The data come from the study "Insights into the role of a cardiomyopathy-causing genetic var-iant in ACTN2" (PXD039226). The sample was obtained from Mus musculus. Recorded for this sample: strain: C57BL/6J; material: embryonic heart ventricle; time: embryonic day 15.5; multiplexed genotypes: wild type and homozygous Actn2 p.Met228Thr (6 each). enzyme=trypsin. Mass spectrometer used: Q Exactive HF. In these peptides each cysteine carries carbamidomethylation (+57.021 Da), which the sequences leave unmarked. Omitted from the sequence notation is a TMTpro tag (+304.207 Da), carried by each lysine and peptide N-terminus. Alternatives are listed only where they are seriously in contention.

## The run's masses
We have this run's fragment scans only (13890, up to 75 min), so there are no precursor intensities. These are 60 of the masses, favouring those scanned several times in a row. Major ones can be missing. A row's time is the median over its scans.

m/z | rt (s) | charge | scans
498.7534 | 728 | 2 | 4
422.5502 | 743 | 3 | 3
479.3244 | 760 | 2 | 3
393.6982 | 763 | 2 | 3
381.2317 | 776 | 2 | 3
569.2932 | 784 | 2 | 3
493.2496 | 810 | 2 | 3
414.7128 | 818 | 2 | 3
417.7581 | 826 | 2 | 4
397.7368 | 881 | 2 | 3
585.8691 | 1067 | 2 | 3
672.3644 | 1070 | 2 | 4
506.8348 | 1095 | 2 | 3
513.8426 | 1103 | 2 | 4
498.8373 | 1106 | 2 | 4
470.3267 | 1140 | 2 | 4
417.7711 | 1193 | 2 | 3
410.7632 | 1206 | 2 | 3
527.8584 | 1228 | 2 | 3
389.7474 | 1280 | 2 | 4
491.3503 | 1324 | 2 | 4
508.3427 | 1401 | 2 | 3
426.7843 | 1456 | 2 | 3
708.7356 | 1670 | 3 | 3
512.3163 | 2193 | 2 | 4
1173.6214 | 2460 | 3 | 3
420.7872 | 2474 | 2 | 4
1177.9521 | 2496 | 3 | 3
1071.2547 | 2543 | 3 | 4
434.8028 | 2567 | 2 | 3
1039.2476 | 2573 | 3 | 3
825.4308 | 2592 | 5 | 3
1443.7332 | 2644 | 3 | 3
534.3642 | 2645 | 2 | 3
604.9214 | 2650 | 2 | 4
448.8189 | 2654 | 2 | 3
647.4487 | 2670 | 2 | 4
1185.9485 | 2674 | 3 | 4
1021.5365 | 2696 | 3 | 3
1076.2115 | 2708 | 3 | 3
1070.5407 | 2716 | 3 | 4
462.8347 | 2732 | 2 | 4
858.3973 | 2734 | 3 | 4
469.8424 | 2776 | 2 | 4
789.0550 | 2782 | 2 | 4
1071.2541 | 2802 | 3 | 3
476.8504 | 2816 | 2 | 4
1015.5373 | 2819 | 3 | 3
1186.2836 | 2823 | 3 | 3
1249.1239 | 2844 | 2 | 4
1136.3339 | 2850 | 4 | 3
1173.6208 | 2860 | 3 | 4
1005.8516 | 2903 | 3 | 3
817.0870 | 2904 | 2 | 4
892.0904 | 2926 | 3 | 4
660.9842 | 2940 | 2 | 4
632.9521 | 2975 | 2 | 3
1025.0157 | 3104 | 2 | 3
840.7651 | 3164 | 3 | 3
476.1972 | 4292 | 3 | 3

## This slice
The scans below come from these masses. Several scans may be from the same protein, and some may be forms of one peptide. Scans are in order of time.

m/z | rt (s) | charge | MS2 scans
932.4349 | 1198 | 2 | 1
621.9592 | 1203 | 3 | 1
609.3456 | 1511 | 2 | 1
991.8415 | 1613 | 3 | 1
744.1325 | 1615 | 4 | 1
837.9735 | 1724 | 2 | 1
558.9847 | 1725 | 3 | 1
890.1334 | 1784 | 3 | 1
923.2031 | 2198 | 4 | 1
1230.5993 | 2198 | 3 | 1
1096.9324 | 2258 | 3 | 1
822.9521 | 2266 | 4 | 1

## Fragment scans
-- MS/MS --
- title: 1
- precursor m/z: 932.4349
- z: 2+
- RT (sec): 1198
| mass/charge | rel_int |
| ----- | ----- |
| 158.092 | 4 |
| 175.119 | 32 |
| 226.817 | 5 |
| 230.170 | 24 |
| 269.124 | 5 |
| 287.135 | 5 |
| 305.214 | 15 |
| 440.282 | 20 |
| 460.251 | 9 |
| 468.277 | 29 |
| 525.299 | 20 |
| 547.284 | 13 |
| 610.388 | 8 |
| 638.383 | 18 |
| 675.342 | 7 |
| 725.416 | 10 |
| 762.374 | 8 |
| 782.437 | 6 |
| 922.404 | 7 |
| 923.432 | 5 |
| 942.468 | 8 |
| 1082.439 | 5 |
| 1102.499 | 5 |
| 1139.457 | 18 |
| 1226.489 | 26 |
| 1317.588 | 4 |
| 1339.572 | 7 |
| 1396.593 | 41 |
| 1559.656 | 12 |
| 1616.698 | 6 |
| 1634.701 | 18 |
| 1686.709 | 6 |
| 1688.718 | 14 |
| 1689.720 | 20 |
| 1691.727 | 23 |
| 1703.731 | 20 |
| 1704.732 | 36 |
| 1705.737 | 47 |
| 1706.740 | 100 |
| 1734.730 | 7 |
Assigned peaks:
* 175.119 = y(1) +R
* 460.251 = y(4) +GVE
* 547.284 = y(5) +S
* 675.342 = y(6) +Q
* 762.374 = y(7) +S
* 922.404 = y(8) +C
* 1082.439 = y(9) +C
* 1139.457 = y(10) +G
* 1226.489 = y(11) +S
* 1339.572 = y(12) +L
* 1396.593 = y(13) +G
* 468.277 = b(1) +Y
* 525.299 = b(2) +G
* 638.383 = b(3) +L
* 725.416 = b(4) +S
* 782.437 = b(5) +G
* 942.468 = b(6) +C
* 1102.499 = b(7) +C
* 1317.588 = b(9) +SQ
* 158.092 = y(1)-NH3
* 287.135 = y(2)-NH3
* 440.282 = a(1)
* 610.388 = a(3)
* 923.432 = prec-H2O(2+)
* 305.214 = cleaved tag
Best hit: YGLSGCCSQSGVER (0.99)
Protein: Alpha-fetoprotein (Afp, P02772)

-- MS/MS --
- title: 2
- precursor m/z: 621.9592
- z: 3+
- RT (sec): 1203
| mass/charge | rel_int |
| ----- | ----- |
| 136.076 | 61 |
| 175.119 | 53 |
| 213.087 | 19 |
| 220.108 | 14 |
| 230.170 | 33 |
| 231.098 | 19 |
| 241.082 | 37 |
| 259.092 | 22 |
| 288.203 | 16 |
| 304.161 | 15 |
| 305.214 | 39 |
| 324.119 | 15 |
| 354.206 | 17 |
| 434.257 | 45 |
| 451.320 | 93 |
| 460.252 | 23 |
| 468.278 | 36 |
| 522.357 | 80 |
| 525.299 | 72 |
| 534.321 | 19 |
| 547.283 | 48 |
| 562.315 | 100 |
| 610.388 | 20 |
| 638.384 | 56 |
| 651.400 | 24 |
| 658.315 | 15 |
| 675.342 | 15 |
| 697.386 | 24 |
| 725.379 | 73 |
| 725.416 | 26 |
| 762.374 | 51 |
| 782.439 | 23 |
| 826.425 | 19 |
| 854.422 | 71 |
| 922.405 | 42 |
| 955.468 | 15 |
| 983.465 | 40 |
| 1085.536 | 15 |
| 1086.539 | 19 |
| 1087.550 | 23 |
Same neutral mass as scan 1, in a different charge state and at about the same time. The peaks in common include that scan's b(4), b(5), y(1), y(4), y(5), y(6), y(7) and y(8).
Assigned peaks:
* 175.119 = y(1) +R
* 304.161 = y(2) +E
* 460.252 = y(4) +GV
* 547.283 = y(5) +S
* 675.342 = y(6) +Q
* 762.374 = y(7) +S
* 922.405 = y(8) +C
* 468.278 = b(1) +Y
* 525.299 = b(2) +G
* 638.384 = b(3) +L
* 725.416 = b(4) +S
* 782.439 = b(5) +G
* 658.315 = y(6)-NH3
* 610.388 = a(3)
* 136.076 = Y immonium
* 305.214 = cleaved tag
Best hit: YGLSGCCSQSGVER (0.99)
Protein: Alpha-fetoprotein (Afp, P02772)
Likely interfering peptide: EQYEEETEAK [z=3] - y(1) 451.320, y(2) 522.357, b(2) 562.315, y(3) 651.400, b(3) 725.379, b(4) 854.422, b(5) 983.465

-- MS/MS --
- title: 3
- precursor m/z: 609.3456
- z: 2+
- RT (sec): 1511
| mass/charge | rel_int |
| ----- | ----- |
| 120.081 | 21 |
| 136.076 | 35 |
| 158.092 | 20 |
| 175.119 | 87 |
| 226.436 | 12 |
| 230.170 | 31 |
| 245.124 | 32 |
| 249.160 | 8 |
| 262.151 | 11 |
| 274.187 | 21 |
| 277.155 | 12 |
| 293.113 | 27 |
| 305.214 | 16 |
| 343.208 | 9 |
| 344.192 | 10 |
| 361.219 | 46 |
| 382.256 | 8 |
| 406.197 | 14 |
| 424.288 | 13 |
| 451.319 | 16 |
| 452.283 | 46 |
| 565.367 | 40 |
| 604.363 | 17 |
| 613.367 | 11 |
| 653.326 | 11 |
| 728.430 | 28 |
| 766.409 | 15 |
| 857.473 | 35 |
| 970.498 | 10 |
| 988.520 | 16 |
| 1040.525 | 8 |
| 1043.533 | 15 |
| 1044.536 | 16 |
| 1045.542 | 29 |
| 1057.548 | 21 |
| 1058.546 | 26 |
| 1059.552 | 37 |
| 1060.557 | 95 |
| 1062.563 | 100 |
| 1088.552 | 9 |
Assigned peaks:
* 175.119 = y(1) +R
* 262.151 = y(2) +S
* 361.219 = y(3) +V
* 653.326 = y(5) +YE
* 766.409 = y(6) +I
* 452.283 = b(1) +F
* 565.367 = b(2) +I
* 728.430 = b(3) +Y
* 857.473 = b(4) +E
* 158.092 = y(1)-NH3
* 245.124 = y(2)-NH3
* 343.208 = y(3)-H2O
* 344.192 = y(3)-NH3
* 424.288 = a(1)
* 249.160 = internal IY-CO
* 277.155 = internal IY
* 293.113 = internal YE
* 406.197 = internal IYE
* 120.081 = F immonium
* 136.076 = Y immonium
* 305.214 = cleaved tag
Best hit: FIYEVSR (0.99)
Protein: Alpha-fetoprotein (Afp, P02772)

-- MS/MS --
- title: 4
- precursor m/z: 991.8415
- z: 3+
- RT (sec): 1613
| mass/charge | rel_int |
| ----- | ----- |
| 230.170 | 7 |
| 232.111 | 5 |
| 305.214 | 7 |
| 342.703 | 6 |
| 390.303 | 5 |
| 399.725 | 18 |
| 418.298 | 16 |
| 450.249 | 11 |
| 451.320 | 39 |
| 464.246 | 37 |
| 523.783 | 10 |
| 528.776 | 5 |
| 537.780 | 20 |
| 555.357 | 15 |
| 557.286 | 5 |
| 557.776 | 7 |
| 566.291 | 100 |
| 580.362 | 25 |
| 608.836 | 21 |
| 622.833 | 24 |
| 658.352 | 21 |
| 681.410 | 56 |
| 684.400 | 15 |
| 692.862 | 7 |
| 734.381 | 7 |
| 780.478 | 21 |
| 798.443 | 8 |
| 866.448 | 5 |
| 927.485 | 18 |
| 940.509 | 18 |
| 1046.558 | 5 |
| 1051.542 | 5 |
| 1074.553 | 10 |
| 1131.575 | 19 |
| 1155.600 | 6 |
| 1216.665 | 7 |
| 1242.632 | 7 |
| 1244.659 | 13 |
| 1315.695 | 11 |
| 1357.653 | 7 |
Assigned peaks:
* 451.320 = y(1) +K
* 580.362 = y(2) +E
* 681.410 = y(3) +T
* 780.478 = y(4) +V
* 940.509 = y(5) +C
* 1155.600 = y(7) +SQ
* 1242.632 = y(8) +S
* 1357.653 = y(9) +D
* 418.298 = b(1) +L
* 555.357 = b(2) +H
* 684.400 = b(3) +E
* 342.703 = b(3)(2+)
* 798.443 = b(4) +N
* 399.725 = b(4)(2+)
* 927.485 = b(5) +E
* 464.246 = b(5)(2+)
* 1074.553 = b(6) +F
* 537.780 = b(6)(2+)
* 1131.575 = b(7) +G
* 566.291 = b(7)(2+)
* 1244.659 = b(8) +I
* 622.833 = b(8)(2+)
* 1315.695 = b(9) +A
* 658.352 = b(9)(2+)
* 866.448 = b(13)(2+)
* 1051.542 = y(6)-NH3
* 528.776 = b(6)-H2O(2+)
* 557.286 = b(7)-H2O(2+)
* 557.776 = b(7)-NH3(2+)
* 692.862 = b(10)-H2O(2+)
* 390.303 = a(1)
* 1046.558 = a(6)
* 1216.665 = a(8)
* 305.214 = cleaved tag
Best hit: LHENEFGIASTLDSSQCVTEK (0.99)
Protein: Alpha-fetoprotein (Afp, P02772)

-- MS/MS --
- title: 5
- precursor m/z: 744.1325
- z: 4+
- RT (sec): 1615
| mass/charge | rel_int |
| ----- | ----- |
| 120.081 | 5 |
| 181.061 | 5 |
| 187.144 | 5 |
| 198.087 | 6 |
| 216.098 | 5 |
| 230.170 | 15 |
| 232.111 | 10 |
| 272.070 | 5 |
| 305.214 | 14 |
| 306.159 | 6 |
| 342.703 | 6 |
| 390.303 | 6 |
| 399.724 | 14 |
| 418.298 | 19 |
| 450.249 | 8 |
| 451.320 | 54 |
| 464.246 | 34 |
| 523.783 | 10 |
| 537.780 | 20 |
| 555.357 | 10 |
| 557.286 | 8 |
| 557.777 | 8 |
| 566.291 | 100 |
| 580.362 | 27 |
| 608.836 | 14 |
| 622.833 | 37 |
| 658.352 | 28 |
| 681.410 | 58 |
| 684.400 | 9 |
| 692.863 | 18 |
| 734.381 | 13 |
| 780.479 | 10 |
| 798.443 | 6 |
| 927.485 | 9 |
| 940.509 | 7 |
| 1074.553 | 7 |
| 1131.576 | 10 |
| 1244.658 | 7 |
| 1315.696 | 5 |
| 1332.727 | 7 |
The same neutral mass as scan 4, in a different charge state and at about the same time. Shared peaks include that scan's b(8)(2+), b(9), b(9)(2+), y(1), y(2), y(3), y(4) and y(5).
Assigned peaks:
* 451.320 = y(1) +K
* 580.362 = y(2) +E
* 681.410 = y(3) +T
* 780.479 = y(4) +V
* 940.509 = y(5) +C
* 418.298 = b(1) +L
* 555.357 = b(2) +H
* 684.400 = b(3) +E
* 342.703 = b(3)(2+)
* 798.443 = b(4) +N
* 399.724 = b(4)(2+)
* 927.485 = b(5) +E
* 464.246 = b(5)(2+)
* 1074.553 = b(6) +F
* 537.780 = b(6)(2+)
* 1131.576 = b(7) +G
* 566.291 = b(7)(2+)
* 1244.658 = b(8) +I
* 622.833 = b(8)(2+)
* 1315.696 = b(9) +A
* 658.352 = b(9)(2+)
* 557.286 = b(7)-H2O(2+)
* 557.777 = b(7)-NH3(2+)
* 692.863 = b(10)-H2O(2+)
* 390.303 = a(1)
* 198.087 = internal SQ-H2O
* 216.098 = internal SQ
* 120.081 = F immonium
* 305.214 = cleaved tag
Best hit: LHENEFGIASTLDSSQCVTEK (0.99)
Protein: Alpha-fetoprotein (Afp, P02772)

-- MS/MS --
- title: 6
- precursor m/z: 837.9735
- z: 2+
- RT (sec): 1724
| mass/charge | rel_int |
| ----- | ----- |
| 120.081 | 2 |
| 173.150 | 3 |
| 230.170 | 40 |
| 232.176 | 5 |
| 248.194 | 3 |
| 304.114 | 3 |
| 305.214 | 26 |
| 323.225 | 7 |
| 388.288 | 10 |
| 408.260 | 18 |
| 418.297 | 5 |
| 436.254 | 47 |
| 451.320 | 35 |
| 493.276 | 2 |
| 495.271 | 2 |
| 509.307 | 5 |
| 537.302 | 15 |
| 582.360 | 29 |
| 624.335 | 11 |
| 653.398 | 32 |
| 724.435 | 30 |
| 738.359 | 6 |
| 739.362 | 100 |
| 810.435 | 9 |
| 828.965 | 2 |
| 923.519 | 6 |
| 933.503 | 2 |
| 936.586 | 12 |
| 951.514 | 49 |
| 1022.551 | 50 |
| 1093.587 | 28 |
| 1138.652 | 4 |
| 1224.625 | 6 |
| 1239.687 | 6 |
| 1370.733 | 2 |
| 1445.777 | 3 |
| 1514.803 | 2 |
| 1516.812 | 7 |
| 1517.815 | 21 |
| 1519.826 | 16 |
Assigned peaks:
* 451.320 = y(1) +K
* 582.360 = y(2) +M
* 653.398 = y(3) +A
* 724.435 = y(4) +A
* 936.586 = y(6) +VL
* 1138.652 = y(8) +SD
* 1239.687 = y(9) +T
* 436.254 = b(1) +M
* 537.302 = b(2) +T
* 624.335 = b(3) +S
* 739.362 = b(4) +D
* 951.514 = b(6) +VL
* 1022.551 = b(7) +A
* 1093.587 = b(8) +A
* 1224.625 = b(9) +M
* 933.503 = b(6)-H2O
* 408.260 = a(1)
* 509.307 = a(2)
* 923.519 = a(6)
* 828.965 = prec-H2O(2+)
* 304.114 = internal TSD
* 305.214 = cleaved tag
Best hit: MTSDVLAAMK (0.99)
Protein: Alpha-fetoprotein (Afp, P02772)

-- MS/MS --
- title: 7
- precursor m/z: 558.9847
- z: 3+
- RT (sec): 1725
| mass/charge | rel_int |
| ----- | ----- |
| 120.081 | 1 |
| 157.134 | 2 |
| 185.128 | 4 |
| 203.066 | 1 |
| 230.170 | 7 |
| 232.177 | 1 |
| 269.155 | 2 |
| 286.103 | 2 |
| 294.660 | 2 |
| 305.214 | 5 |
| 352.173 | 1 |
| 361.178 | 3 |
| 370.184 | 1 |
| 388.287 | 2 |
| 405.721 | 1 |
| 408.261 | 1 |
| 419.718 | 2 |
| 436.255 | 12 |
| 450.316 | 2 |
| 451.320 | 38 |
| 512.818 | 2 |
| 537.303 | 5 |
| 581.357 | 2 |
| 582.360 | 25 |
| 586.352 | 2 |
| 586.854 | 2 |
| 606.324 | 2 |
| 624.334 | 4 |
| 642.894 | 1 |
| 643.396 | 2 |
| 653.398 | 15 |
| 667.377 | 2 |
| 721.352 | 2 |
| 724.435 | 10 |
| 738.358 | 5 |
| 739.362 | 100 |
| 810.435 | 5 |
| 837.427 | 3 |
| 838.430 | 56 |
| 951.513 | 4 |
Same neutral mass as scan 6, in a different charge state and at about the same time. Recurring here: scan 6's b(2), b(3), b(4), b(6), y(1), y(2), y(3) and y(4).
Assigned peaks:
* 451.320 = y(1) +K
* 582.360 = y(2) +M
* 653.398 = y(3) +A
* 724.435 = y(4) +A
* 436.255 = b(1) +M
* 537.303 = b(2) +T
* 624.334 = b(3) +S
* 739.362 = b(4) +D
* 838.430 = b(5) +V
* 951.513 = b(6) +L
* 606.324 = b(3)-H2O
* 721.352 = b(4)-H2O
* 408.261 = a(1)
* 810.435 = a(5)
* 157.134 = internal LA-CO
* 185.128 = internal LA
* 203.066 = internal SD
* 305.214 = cleaved tag
Best hit: MTSDVLAAMK (0.99)
Protein: Alpha-fetoprotein (Afp, P02772)

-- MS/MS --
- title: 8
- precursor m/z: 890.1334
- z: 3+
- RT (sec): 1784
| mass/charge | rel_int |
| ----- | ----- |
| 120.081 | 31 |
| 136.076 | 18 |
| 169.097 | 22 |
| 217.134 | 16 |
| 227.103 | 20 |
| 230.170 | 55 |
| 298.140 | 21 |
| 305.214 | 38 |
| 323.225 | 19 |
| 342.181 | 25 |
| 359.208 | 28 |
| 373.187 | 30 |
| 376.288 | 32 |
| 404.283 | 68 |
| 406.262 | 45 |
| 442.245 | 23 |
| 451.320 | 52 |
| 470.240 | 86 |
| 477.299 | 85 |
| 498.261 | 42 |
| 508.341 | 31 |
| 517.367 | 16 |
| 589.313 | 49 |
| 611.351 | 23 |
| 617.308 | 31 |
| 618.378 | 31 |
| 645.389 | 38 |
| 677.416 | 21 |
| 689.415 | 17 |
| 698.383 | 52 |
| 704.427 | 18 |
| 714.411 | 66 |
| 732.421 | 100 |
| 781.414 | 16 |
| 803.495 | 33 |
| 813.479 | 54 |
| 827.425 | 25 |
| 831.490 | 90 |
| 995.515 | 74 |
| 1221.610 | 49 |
Assigned peaks:
* 451.320 = y(1) +K
* 611.351 = y(2) +C
* 698.383 = y(3) +S
* 827.425 = y(4) +E
* 995.515 = y(6) +PA
* 498.261 = y(6)(2+)
* 1221.610 = y(8) +PE
* 406.262 = b(1) +T
* 477.299 = b(2) +A
* 645.389 = b(4) +PA
* 732.421 = b(5) +S
* 831.490 = b(6) +V
* 714.411 = b(5)-H2O
* 813.479 = b(6)-H2O
* 704.427 = a(5)
* 803.495 = a(6)
* 169.097 = internal AP
* 227.103 = internal PE
* 298.140 = internal EPA
* 342.181 = internal PPF
* 373.187 = internal PFQ
* 470.240 = internal PPFQ
* 617.308 = internal PPFQF
* 120.081 = F immonium
* 305.214 = cleaved tag
Best hit: TAPASVPPFQFPEPAESCK (0.99)
Protein: Alpha-fetoprotein (Afp, P02772)

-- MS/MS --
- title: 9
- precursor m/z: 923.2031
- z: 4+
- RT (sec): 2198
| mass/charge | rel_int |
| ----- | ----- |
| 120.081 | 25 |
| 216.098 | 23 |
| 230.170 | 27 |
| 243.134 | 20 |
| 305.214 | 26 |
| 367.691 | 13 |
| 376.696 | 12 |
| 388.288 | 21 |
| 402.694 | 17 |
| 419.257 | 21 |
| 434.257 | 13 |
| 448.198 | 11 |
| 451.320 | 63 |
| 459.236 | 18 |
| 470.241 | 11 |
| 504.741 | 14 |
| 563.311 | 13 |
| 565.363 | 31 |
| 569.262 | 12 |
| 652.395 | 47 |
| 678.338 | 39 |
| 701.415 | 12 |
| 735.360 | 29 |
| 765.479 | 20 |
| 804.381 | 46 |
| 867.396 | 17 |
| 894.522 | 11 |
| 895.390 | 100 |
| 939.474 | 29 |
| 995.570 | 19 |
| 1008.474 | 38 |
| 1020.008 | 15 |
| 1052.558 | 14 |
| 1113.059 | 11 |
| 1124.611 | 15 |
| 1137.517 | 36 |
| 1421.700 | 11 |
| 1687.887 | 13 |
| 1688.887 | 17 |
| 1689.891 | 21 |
Assigned peaks:
* 451.320 = y(1) +K
* 565.363 = y(2) +N
* 652.395 = y(3) +S
* 765.479 = y(4) +L
* 894.522 = y(5) +E
* 995.570 = y(6) +T
* 1124.611 = y(7) +E
* 1421.700 = y(9) +CH
* 1020.008 = y(14)(2+)
* 1113.059 = y(16)(2+) +SV
* 419.257 = b(1) +N
* 563.311 = b(3) +SG
* 678.338 = b(4) +D
* 735.360 = b(5) +G
* 895.390 = b(6) +C
* 1008.474 = b(7) +L
* 1137.517 = b(8) +E
* 867.396 = a(6)
* 216.098 = internal SQ
* 243.134 = internal LE
* 120.081 = F immonium
* 305.214 = cleaved tag
Best hit: NSGDGCLESQLSVFLDEICHETELSNK (0.99)
Protein: Alpha-fetoprotein (Afp, P02772)

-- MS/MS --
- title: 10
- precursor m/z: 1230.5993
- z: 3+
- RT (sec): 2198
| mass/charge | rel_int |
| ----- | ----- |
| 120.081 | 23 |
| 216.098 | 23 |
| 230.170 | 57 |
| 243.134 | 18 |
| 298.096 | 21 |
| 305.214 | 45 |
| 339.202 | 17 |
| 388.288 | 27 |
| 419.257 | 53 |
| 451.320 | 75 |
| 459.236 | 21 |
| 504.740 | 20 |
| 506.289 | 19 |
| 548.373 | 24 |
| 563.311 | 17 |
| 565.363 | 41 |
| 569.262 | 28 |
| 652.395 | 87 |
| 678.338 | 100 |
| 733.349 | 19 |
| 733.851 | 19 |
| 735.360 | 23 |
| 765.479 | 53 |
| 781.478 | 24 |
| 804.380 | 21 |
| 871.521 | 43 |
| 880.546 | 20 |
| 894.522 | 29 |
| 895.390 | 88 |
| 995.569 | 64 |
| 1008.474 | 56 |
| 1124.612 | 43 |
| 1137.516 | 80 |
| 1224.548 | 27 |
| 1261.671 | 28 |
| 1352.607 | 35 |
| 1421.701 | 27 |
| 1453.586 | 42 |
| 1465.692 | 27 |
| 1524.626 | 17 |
The same neutral mass as scan 9, at another charge and at about the same time. The peaks in common include that scan's y(1), y(2), y(3), y(4), y(5), y(6), y(7) and y(9).
Assigned peaks:
* 451.320 = y(1) +K
* 565.363 = y(2) +N
* 652.395 = y(3) +S
* 765.479 = y(4) +L
* 894.522 = y(5) +E
* 995.569 = y(6) +T
* 1124.612 = y(7) +E
* 1261.671 = y(8) +H
* 1421.701 = y(9) +C
* 419.257 = b(1) +N
* 506.289 = b(2) +S
* 563.311 = b(3) +G
* 678.338 = b(4) +D
* 735.360 = b(5) +G
* 895.390 = b(6) +C
* 1008.474 = b(7) +L
* 1137.516 = b(8) +E
* 1224.548 = b(9) +S
* 1352.607 = b(10) +Q
* 1465.692 = b(11) +L
* 216.098 = internal SQ
* 243.134 = internal LE
* 298.096 = internal CH
* 120.081 = F immonium
* 305.214 = cleaved tag
Best hit: NSGDGCLESQLSVFLDEICHETELSNK (0.99)
Protein: Alpha-fetoprotein (Afp, P02772)

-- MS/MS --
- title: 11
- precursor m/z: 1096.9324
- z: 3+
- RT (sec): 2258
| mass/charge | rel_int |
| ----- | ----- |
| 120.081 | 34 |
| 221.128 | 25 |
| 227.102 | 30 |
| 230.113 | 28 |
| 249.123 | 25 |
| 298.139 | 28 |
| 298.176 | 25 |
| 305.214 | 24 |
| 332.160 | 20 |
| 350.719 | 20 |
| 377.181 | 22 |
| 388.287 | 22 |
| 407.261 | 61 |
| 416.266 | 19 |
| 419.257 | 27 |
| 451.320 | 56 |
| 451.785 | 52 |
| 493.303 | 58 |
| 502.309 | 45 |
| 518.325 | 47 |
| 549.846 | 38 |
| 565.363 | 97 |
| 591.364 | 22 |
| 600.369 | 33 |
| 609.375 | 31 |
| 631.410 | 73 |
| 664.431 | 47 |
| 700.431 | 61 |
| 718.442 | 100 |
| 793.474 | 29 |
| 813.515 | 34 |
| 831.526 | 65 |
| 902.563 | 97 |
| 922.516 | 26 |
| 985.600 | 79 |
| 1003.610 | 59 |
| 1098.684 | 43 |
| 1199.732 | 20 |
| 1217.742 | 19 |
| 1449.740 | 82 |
Assigned peaks:
* 451.320 = y(1) +K
* 565.363 = y(2) +N
* 664.431 = y(3) +V
* 793.474 = y(4) +E
* 922.516 = y(5) +E
* 1449.740 = y(10)
* 419.257 = b(1) +N
* 518.325 = b(2) +V
* 631.410 = b(3) +L
* 718.442 = b(4) +S
* 831.526 = b(5) +I
* 902.563 = b(6) +A
* 1003.610 = b(7) +T
* 1217.742 = b(9) +IT
* 700.431 = b(4)-H2O
* 813.515 = b(5)-H2O
* 985.600 = b(7)-H2O
* 1098.684 = b(8)-H2O
* 1199.732 = b(9)-H2O
* 221.128 = internal TF-CO
* 227.102 = internal PE
* 230.113 = internal TQ
* 249.123 = internal TF
* 298.139 = internal PEA
* 377.181 = internal FTQ
* 120.081 = F immonium
* 305.214 = cleaved tag
Best hit: NVLSIATITFTQFVPEATEEEVNK (0.99)
Protein: Alpha-fetoprotein (Afp, P02772)

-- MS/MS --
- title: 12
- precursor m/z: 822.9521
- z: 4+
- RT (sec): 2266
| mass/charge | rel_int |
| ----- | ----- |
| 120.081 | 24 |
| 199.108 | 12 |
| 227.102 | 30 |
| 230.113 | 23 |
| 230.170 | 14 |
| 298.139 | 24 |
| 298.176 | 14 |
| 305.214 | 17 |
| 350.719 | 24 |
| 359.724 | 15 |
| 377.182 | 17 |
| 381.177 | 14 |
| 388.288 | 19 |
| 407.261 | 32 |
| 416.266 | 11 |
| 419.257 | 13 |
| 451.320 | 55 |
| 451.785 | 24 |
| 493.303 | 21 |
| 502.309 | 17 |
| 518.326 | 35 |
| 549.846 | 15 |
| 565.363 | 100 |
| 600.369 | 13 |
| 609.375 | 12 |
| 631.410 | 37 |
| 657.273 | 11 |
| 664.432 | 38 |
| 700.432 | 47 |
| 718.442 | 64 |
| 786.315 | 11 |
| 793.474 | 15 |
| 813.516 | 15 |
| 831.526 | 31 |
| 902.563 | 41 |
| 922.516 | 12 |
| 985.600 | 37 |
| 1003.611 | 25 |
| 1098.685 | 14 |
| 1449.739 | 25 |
Same neutral mass as scan 11, at another charge and at about the same time. Shared peaks include that scan's b(6), b(7), y(1), y(2), y(3), y(4), y(5) and y(10).
Assigned peaks:
* 451.320 = y(1) +K
* 565.363 = y(2) +N
* 664.432 = y(3) +V
* 793.474 = y(4) +E
* 922.516 = y(5) +E
* 1449.739 = y(10)
* 419.257 = b(1) +N
* 518.326 = b(2) +V
* 631.410 = b(3) +L
* 718.442 = b(4) +S
* 831.526 = b(5) +I
* 902.563 = b(6) +A
* 1003.611 = b(7) +T
* 700.432 = b(4)-H2O
* 813.516 = b(5)-H2O
* 985.600 = b(7)-H2O
* 1098.685 = b(8)-H2O
* 199.108 = internal PE-CO
* 227.102 = internal PE
* 230.113 = internal TQ
* 298.139 = internal PEA
* 377.182 = internal FTQ
* 657.273 = internal PEATEE
* 120.081 = F immonium
* 305.214 = cleaved tag
Best hit: NVLSIATITFTQFVPEATEEEVNK (0.99)
Protein: Alpha-fetoprotein (Afp, P02772)

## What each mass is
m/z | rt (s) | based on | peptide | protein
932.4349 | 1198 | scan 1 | YGLSGCCSQSGVER | Afp
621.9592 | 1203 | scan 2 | YGLSGCCSQSGVER | Afp
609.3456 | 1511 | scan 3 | FIYEVSR | Afp
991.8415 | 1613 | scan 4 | LHENEFGIASTLDSSQCVTEK | Afp
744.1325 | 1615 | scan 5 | LHENEFGIASTLDSSQCVTEK | Afp
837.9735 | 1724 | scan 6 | MTSDVLAAMK | Afp
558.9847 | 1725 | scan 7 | MTSDVLAAMK | Afp
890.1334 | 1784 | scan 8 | TAPASVPPFQFPEPAESCK | Afp
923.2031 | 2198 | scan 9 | NSGDGCLESQLSVFLDEICHETELSNK | Afp
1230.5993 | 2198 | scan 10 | NSGDGCLESQLSVFLDEICHETELSNK | Afp
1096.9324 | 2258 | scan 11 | NVLSIATITFTQFVPEATEEEVNK | Afp
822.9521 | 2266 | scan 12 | NVLSIATITFTQFVPEATEEEVNK | Afp

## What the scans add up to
- Scans 1, 2, 3, 4, 5, 6, 7, 8, 9, 10, 11 and 12: 7 peptides of Alpha-fetoprotein (Afp, P02772). These scans cover residues 21-75, 77-117, 127-145 and 158-164 of its 605 residues.